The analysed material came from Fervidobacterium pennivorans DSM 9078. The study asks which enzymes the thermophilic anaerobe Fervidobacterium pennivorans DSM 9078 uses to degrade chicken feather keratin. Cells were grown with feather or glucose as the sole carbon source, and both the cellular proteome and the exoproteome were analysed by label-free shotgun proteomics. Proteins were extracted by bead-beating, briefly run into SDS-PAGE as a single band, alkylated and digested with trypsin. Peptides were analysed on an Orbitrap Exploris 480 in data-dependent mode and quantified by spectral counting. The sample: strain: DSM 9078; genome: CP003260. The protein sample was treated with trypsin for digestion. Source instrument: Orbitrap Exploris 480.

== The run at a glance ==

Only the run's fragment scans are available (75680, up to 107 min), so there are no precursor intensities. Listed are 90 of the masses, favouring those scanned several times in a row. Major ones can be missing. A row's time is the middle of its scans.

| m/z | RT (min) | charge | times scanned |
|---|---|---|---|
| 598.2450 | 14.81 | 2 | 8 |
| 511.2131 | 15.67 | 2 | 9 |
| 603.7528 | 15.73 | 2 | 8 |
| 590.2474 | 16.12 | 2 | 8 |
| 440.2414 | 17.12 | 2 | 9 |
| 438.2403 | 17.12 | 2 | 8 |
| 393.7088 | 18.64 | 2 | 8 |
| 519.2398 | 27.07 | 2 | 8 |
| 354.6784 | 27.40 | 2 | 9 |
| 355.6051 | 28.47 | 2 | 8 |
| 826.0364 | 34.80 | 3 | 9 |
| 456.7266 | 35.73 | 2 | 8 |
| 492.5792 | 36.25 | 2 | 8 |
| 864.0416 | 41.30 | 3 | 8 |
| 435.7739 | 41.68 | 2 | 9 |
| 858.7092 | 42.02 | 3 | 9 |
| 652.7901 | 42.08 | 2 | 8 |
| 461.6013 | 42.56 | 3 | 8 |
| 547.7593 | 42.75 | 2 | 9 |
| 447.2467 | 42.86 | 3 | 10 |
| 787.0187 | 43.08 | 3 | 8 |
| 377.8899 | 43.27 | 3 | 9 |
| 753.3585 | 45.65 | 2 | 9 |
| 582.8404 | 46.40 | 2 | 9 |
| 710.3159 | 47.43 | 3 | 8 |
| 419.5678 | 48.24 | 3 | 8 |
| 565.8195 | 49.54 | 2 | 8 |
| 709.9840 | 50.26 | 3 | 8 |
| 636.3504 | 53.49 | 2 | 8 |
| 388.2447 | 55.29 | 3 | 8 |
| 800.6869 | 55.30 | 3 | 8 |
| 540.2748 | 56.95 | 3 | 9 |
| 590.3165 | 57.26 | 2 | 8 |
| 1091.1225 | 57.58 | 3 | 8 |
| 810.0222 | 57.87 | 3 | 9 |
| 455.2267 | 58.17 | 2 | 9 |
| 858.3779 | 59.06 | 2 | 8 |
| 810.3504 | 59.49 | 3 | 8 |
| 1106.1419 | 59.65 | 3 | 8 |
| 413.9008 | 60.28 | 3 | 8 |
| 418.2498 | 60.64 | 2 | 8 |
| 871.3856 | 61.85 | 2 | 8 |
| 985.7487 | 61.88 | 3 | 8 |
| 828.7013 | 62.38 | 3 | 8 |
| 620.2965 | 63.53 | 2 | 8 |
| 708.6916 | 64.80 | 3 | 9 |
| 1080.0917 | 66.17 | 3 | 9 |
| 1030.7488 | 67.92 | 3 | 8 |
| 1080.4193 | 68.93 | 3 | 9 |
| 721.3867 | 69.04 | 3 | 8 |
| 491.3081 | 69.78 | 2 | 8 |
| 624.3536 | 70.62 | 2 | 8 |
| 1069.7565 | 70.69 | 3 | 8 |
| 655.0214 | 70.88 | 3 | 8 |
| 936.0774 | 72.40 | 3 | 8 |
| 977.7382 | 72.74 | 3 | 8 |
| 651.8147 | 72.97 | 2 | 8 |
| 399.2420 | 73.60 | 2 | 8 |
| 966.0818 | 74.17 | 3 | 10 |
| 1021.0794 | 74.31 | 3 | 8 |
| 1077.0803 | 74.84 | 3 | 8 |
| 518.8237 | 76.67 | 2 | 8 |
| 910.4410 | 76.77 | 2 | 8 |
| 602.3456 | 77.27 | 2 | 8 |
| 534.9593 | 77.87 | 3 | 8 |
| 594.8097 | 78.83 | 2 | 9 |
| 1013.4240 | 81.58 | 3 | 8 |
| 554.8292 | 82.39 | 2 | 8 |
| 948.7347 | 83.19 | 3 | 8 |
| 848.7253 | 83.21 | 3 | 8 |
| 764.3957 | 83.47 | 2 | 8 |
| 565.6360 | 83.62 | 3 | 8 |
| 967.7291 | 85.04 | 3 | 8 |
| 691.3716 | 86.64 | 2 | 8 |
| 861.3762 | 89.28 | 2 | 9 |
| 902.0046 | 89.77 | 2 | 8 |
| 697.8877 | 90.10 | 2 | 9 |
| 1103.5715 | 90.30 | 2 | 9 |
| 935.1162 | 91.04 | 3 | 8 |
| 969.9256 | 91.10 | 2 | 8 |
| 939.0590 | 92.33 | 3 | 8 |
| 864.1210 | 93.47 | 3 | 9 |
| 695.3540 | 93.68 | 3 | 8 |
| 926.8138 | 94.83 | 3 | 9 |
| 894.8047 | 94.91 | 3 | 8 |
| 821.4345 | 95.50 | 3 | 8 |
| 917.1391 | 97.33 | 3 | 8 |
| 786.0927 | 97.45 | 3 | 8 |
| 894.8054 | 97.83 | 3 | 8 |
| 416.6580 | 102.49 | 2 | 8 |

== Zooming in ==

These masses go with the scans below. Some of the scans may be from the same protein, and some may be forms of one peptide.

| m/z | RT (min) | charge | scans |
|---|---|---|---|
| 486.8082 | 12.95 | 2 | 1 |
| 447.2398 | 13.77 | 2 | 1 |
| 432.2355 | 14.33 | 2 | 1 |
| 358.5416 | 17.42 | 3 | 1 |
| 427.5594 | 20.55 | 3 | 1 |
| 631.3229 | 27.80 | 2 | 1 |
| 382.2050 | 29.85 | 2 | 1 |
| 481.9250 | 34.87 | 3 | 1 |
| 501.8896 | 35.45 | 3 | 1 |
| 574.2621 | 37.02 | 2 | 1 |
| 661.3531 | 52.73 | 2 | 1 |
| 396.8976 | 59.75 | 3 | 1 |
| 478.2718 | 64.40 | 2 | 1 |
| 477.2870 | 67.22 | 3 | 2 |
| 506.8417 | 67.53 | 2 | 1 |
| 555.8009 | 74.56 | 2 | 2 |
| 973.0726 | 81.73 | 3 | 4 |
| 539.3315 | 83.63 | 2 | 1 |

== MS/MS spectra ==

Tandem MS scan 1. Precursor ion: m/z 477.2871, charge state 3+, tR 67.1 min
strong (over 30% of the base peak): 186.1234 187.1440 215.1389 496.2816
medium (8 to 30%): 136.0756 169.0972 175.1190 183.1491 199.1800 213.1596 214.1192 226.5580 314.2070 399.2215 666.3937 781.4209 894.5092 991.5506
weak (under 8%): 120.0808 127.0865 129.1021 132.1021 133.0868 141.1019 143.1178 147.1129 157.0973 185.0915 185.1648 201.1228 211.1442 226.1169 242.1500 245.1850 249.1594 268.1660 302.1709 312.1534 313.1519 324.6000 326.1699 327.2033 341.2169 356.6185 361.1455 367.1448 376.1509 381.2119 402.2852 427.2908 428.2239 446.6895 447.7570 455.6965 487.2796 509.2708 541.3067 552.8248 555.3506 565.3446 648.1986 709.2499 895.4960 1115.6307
Sequence: unknown

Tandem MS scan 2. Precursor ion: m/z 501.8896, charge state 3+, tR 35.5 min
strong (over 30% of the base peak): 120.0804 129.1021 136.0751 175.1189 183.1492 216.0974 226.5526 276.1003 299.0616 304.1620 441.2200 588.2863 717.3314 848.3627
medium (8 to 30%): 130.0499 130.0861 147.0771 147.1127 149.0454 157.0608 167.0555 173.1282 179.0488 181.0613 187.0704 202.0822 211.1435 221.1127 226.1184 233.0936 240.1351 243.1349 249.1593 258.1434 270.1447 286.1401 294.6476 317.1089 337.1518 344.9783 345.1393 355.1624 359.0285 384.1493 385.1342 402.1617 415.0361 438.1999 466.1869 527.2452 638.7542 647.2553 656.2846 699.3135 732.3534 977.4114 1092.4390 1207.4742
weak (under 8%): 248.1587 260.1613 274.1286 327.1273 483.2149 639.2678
Sequence: PLSNDEMEFHER
Reliability: 99%
Peak annotations: 183.1492 is a2; 588.2863 is y4; 717.3314 is y5; 175.1189 is y1; 848.3627 is y6; 441.2200 is y3; 120.0804 is imm F; 304.1620 is y2; 211.1435 is b2; 202.0822 is SN internal; 977.4114 is y7; 1092.4390 is y8; 527.2452 is b5; 647.2553 is y10++; 221.1127 is y3++; 317.1089 is SND internal; 294.6476 is y4++; 699.3135 is y5-H2O; 638.7542 is y10-NH3++; 656.2846 is b6; 639.2678 is b6-NH3

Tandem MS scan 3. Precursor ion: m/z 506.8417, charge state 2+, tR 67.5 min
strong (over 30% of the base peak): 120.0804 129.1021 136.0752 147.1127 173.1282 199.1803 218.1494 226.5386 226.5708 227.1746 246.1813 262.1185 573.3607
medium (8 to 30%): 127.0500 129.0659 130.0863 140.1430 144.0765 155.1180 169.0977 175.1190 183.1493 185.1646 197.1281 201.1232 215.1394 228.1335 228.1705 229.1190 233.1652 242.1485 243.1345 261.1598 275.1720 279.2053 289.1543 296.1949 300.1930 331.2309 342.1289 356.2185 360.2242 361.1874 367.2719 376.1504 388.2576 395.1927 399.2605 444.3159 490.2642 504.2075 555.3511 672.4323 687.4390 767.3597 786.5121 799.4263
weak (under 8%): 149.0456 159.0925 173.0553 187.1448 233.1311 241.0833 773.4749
Sequence: ILVSIVIQK
Reliability: 98%
Peak annotations: 129.1021 is y1-H2O; 199.1803 is a2; 147.1127 is y1; 227.1746 is b2; 786.5121 is y7; 130.0863 is y1-NH3; 687.4390 is y6; 275.1720 is y2; 388.2576 is y3

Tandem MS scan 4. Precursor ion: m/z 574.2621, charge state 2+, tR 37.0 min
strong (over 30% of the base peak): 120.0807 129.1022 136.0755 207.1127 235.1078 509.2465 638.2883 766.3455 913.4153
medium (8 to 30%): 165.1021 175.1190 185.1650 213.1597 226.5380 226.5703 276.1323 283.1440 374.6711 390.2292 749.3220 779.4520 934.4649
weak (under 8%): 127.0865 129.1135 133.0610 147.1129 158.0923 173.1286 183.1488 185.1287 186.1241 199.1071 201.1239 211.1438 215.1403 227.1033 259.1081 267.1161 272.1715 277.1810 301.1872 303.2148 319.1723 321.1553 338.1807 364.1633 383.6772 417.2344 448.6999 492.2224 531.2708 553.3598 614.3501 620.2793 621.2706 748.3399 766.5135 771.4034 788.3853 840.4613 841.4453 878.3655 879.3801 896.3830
Sequence: AYFQEGNYR
Reliability: 99%
Peak annotations: 120.0807 is imm F; 136.0755 is imm Y; 207.1127 is a2; 913.4153 is y7; 638.2883 is y5; 766.3455 is y6; 509.2465 is y4; 235.1078 is b2; 749.3220 is y6-NH3; 175.1190 is y1; 276.1323 is FQ internal; 374.6711 is y6-H2O++; 748.3399 is y6-H2O; 338.1807 is y2; 620.2793 is y5-H2O; 492.2224 is b4-H2O; 158.0923 is y1-NH3; 896.3830 is y7-NH3; 621.2706 is b5-H2O; 448.6999 is y7-NH3++; 129.1135 is imm R; 383.6772 is y6++; 321.1553 is y2-NH3; 364.1633 is b3-H2O

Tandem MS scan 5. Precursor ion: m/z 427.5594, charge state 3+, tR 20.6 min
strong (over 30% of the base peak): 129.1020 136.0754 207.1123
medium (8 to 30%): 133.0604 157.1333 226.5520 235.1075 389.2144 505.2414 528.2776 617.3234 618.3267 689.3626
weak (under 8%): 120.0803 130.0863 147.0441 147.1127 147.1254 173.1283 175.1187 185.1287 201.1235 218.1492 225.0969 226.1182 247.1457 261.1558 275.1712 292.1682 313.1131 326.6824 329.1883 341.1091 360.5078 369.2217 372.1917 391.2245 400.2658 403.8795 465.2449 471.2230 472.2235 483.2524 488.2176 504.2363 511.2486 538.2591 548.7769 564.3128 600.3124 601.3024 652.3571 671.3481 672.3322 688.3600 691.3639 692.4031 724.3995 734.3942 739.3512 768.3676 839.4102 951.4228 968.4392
Sequence: no confident match

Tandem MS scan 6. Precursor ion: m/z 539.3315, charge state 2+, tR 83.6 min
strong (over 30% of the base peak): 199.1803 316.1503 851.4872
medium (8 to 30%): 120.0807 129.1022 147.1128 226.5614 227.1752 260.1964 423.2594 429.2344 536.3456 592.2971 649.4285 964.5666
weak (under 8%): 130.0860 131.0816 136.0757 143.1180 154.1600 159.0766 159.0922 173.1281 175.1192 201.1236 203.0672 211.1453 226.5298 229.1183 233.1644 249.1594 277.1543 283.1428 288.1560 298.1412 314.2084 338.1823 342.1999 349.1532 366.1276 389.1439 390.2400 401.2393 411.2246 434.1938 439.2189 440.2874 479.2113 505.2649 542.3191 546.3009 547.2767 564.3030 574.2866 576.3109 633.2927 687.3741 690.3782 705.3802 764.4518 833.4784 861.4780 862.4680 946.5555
Sequence: LLSDILYIK
Reliability: 50%
Other candidates: LISDILYIK (50%)
Peak annotations, assuming the first: 199.1803 is a2; 851.4872 is y7; 316.1503 is LSD internal; 429.2344 is b4; 227.1752 is b2; 423.2594 is y3; 147.1128 is y1; 964.5666 is y8; 260.1964 is y2; 536.3456 is y4; 129.1022 is y1-H2O; 649.4285 is y5; 277.1543 is LY internal; 249.1594 is LY-CO internal; 401.2393 is a4; 342.1999 is DIL internal; 764.4518 is y6; 130.0860 is y1-NH3; 390.2400 is ILY internal; 136.0757 is imm Y; 201.1236 is LS internal; 411.2246 is b4-H2O; 542.3191 is b5; 505.2649 is DILY internal; 229.1183 is DI internal; 173.1281 is LS-CO internal; 298.1412 is LSD-H2O internal; 946.5555 is y8-H2O; 314.2084 is b3; 203.0672 is SD internal; 833.4784 is y7-H2O

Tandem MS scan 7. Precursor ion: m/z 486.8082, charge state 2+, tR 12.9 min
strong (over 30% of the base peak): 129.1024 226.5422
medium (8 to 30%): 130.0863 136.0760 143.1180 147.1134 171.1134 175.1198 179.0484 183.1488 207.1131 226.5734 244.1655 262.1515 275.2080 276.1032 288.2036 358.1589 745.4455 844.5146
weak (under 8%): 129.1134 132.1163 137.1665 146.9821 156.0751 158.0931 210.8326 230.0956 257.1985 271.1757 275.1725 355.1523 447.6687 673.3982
Sequence: no confident match

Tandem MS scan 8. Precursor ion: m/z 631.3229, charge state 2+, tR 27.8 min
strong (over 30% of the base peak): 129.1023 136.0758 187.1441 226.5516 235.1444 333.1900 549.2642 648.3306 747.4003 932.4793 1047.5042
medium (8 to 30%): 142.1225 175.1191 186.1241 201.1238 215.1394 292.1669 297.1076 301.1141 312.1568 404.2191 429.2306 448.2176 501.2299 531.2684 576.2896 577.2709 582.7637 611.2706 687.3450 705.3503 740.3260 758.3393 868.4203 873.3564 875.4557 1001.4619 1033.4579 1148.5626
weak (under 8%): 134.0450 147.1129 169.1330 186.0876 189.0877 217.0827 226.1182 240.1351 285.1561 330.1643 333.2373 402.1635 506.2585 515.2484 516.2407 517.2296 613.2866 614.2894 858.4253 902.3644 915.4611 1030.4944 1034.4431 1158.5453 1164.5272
Sequence: LTDGQVVTDTGR
Reliability: 99%
Peak annotations: 648.3306 is y6; 747.4003 is y7; 1047.5042 is y10; 549.2642 is y5; 333.1900 is y3; 932.4793 is y9; 187.1441 is a2; 215.1394 is b2; 175.1191 is y1; 301.1141 is DGQ internal; 448.2176 is y4; 1148.5626 is y11; 875.4557 is y8; 312.1568 is b3-H2O; 201.1238 is VT internal; 429.2306 is y8-H2O++; 217.0827 is TD internal; 858.4253 is y8-NH3; 402.1635 is TDGQ internal; 186.0876 is GQ internal; 285.1561 is GQV internal; 1030.4944 is b10; 915.4611 is y9-NH3; 515.2484 is b5; 330.1643 is b3; 189.0877 is TD-CO internal

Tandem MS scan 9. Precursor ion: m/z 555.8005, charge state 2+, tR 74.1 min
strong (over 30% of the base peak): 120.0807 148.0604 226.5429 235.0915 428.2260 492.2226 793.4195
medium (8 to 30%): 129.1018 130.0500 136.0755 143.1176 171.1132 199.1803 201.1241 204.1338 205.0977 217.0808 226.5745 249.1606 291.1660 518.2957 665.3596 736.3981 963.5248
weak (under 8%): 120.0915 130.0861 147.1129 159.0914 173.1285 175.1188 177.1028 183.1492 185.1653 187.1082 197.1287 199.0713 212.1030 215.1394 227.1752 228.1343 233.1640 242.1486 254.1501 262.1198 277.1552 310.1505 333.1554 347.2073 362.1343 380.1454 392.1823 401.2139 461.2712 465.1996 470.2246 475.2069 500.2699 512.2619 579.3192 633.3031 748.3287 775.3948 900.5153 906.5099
Sequence: FGIGAFGGLSGK
Reliability: 99%
Peak annotations: 120.0807 is imm F; 793.4195 is y9; 428.2260 is b5-H2O; 665.3596 is y7; 205.0977 is b2; 129.1018 is y1-H2O; 518.2957 is y6; 291.1660 is y3; 736.3981 is y8; 963.5248 is y11; 143.1176 is GI-CO internal; 171.1132 is GI internal; 204.1338 is y2; 201.1241 is LS internal; 147.1129 is y1; 461.2712 is y5; 906.5099 is y10; 177.1028 is a2; 228.1343 is GIG internal; 187.1082 is y2-NH3; 173.1285 is LS-CO internal; 333.1554 is GAFG internal; 130.0861 is y1-NH3; 262.1198 is FGG internal; 242.1486 is IGA internal

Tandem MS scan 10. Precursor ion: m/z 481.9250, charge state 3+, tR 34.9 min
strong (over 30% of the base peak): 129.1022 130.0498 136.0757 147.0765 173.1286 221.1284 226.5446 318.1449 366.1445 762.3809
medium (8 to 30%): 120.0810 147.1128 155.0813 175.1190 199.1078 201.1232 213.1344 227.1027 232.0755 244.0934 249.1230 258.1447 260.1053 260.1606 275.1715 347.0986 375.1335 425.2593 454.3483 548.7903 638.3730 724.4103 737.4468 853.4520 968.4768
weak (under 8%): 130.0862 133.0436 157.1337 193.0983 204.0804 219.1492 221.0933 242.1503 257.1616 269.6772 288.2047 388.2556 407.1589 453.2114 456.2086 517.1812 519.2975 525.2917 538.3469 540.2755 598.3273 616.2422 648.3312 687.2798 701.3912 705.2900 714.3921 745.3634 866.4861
Sequence: TFVKDEGELHIR
Reliability: 99%
Peak annotations: 221.1284 is a2; 120.0810 is imm F; 968.4768 is y8; 175.1190 is y1; 548.7903 is y9++; 425.2593 is y3; 249.1230 is b2; 724.4103 is y6; 213.1344 is y3++; 853.4520 is y7; 288.2047 is y2; 269.6772 is y4++; 598.3273 is y10++; 538.3469 is y4; 540.2755 is y9-NH3++

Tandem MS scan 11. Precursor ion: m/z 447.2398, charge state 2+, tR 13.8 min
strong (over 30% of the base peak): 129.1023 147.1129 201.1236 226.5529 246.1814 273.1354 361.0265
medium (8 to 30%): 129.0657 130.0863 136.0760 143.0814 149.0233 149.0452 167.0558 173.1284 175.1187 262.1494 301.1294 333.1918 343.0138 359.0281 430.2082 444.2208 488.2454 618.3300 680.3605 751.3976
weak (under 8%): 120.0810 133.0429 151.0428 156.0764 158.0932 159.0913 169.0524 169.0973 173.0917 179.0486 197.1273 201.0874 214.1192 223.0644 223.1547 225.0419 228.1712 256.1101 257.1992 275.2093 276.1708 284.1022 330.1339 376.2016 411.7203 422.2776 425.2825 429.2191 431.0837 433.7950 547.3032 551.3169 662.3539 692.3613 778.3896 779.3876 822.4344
Sequence: AAAEEFKK
Reliability: 99%
Peak annotations: 129.1023 is y1-H2O; 147.1129 is y1; 143.0814 is b2; 751.3976 is y6; 130.0863 is y1-NH3; 680.3605 is y5; 411.7203 is y7++; 120.0810 is imm F; 551.3169 is y4; 822.4344 is y7; 422.2776 is y3; 275.2093 is y2; 257.1992 is y2-H2O; 376.2016 is y6++; 662.3539 is y5-H2O; 214.1192 is b3

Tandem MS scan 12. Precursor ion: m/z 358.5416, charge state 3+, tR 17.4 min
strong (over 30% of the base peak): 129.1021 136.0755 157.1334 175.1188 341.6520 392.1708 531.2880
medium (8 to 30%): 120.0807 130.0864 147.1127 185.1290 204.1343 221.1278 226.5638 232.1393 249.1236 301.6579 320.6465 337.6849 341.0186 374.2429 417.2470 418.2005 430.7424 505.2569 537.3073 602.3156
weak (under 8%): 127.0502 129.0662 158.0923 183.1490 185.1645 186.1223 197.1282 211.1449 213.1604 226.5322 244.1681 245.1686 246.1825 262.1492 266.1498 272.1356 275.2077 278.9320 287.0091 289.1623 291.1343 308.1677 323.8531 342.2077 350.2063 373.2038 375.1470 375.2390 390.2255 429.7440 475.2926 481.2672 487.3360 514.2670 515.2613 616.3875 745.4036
Sequence: SKIAHYGLGK
Reliability: 90%
Peak annotations: 129.1021 is y1-H2O; 136.0755 is imm Y; 147.1127 is y1; 130.0864 is y1-NH3; 374.2429 is y4; 537.3073 is b5; 337.6849 is y6++; 204.1343 is y2; 429.7440 is y8++; 745.4036 is y7; 186.1223 is y2-H2O; 373.2038 is y7++

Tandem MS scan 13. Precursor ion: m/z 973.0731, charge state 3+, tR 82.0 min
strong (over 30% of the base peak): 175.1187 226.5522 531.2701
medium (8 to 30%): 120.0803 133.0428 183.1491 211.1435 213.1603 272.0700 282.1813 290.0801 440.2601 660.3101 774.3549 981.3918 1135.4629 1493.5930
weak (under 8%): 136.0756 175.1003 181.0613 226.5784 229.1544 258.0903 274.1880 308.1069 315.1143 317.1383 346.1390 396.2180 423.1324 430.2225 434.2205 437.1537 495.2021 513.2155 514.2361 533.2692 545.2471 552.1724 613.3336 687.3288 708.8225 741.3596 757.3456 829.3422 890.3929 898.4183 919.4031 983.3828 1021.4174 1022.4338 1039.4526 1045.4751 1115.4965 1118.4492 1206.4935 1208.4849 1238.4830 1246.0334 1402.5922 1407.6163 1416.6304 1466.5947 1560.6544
Sequence: no peptide assigned

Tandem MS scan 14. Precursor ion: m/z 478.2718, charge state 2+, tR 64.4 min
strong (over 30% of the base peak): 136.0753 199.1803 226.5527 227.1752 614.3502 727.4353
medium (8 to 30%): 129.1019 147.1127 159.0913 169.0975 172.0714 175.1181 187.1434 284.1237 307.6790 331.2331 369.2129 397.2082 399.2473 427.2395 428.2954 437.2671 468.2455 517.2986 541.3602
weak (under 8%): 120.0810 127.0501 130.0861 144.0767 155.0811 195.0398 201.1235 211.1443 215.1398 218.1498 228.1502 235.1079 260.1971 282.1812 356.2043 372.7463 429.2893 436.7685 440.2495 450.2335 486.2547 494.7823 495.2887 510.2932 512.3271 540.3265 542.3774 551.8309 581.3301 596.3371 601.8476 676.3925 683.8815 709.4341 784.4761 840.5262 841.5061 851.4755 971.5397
Sequence: unidentified

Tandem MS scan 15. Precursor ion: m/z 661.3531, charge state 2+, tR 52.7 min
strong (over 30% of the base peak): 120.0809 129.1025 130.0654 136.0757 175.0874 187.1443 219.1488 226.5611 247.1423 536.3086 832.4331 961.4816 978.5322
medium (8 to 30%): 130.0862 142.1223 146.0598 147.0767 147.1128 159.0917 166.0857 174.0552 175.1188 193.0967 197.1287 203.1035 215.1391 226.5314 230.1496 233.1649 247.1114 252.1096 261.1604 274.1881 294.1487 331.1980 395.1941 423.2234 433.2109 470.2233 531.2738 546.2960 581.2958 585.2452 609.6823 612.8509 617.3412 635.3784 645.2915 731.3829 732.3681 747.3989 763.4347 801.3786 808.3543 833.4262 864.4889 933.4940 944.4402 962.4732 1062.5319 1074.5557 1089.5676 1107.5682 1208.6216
Sequence: ITENTQVLFEK
Reliability: 99%
Peak annotations: 120.0809 is imm F; 129.1025 is y1-H2O; 187.1443 is a2; 978.5322 is y8; 536.3086 is y4; 1107.5682 is y9; 147.1128 is y1; 1208.6216 is y10; 215.1391 is b2; 197.1287 is b2-H2O; 423.2234 is y3; 864.4889 is y7; 635.3784 is y5; 1089.5676 is y9-H2O; 130.0862 is y1-NH3; 763.4347 is y6

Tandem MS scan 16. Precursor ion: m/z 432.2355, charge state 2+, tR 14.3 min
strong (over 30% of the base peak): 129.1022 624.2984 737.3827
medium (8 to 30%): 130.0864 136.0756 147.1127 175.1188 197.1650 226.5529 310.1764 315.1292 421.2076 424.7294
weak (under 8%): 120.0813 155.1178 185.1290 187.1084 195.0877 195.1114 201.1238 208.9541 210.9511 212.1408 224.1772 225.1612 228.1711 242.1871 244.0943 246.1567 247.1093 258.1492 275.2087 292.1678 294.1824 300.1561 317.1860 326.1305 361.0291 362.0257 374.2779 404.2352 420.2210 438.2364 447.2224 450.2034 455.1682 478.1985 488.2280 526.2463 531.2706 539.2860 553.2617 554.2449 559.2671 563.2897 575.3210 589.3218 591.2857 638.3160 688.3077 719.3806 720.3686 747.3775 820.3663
Sequence: no confident match

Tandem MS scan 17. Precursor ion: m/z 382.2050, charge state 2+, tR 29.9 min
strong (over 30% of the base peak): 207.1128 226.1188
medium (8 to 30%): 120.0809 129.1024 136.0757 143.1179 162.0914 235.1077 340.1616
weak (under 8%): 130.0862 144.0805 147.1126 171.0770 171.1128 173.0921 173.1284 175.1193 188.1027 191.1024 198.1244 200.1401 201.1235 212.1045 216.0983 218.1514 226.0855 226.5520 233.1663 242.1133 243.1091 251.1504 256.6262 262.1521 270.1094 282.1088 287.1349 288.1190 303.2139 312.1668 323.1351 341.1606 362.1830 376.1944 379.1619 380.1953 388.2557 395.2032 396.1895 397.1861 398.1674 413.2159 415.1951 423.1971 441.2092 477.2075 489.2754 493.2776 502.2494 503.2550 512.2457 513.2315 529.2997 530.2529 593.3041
Sequence: unknown

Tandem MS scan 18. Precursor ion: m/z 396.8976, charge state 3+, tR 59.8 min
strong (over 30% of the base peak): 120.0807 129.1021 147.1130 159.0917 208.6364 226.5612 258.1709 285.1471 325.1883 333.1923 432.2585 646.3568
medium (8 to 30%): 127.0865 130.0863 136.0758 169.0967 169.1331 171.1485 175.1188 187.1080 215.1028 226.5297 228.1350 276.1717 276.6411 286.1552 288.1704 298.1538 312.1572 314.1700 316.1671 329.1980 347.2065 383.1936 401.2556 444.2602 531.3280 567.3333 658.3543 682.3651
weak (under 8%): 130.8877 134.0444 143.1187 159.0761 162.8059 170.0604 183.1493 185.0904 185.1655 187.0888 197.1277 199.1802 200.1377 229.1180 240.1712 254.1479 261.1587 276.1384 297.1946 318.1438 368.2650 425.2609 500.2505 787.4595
Sequence: FKAPVDVVWK
Reliability: 99%
Peak annotations: 120.0807 is imm F; 129.1021 is y1-H2O; 333.1923 is y2; 159.0917 is imm W; 147.1130 is y1; 432.2585 is y3; 646.3568 is y5; 347.2065 is b3; 130.0863 is y1-NH3; 658.3543 is b6; 444.2602 is b4; 531.3280 is y4; 314.1700 is VDV internal; 316.1671 is y2-NH3; 383.1936 is APVD internal; 312.1572 is PVD internal; 276.1717 is b2; 329.1980 is b3-H2O; 297.1946 is KAP internal; 500.2505 is DVVW internal

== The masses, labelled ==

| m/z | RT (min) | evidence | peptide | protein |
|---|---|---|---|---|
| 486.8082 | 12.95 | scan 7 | unassigned | - |
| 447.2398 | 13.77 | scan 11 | AAAEEFKK | Yip1 domain-containing protein (H9UAP1) |
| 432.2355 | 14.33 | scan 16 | unassigned | - |
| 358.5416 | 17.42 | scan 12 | SKIAHYGLGK | Yip1 domain-containing protein (H9UAP1) |
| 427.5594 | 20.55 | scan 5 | unassigned | - |
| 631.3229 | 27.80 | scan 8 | LTDGQVVTDTGR | Activator of Hsp90 ATPase homologue 1/2-like C-terminal domain-containing protein (H9UCY8) |
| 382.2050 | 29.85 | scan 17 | unassigned | - |
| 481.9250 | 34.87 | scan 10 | TFVKDEGELHIR | Activator of Hsp90 ATPase homologue 1/2-like C-terminal domain-containing protein (H9UCY8) |
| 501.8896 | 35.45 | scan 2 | PLSNDEMEFHER | Activator of Hsp90 ATPase homologue 1/2-like C-terminal domain-containing protein (H9UCY8) |
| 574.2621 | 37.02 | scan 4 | AYFQEGNYR | Yip1 domain-containing protein (H9UAP1) |
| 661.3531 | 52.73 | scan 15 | ITENTQVLFEK | FecR protein domain-containing protein (H9U9I1) |
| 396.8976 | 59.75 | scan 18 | FKAPVDVVWK | Activator of Hsp90 ATPase homologue 1/2-like C-terminal domain-containing protein (H9UCY8) |
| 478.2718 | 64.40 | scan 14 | unassigned | - |
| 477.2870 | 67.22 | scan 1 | unassigned | - |
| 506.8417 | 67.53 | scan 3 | ILVSIVIQK | FecR protein domain-containing protein (H9U9I1) |
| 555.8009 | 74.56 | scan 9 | FGIGAFGGLSGK | FecR protein domain-containing protein (H9U9I1) |
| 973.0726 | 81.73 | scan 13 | unassigned | - |
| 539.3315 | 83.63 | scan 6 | LLSDILYIK (I or L uncertain) | Yip1 domain-containing protein (H9UAP1) |

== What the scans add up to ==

- Scans 2, 8, 10 and 18: 4 peptides of Activator of Hsp90 ATPase homologue 1/2-like C-terminal domain-containing protein (Ferpe_1304, H9UCY8). These scans cover residues 2-23, 55-66 and 111-122 of its 147 residues.
- Scans 3, 9 and 15: 3 peptides of FecR protein domain-containing protein (Ferpe_0011, H9U9I1). These scans cover residues 185-195, 204-212 and 558-569 of its 722 residues.
- Scans 4, 6, 11 and 12: 4 peptides of Yip1 domain-containing protein (Ferpe_0444, H9UAP1). These scans cover residues 390-416 and 475-483 of its 679 residues.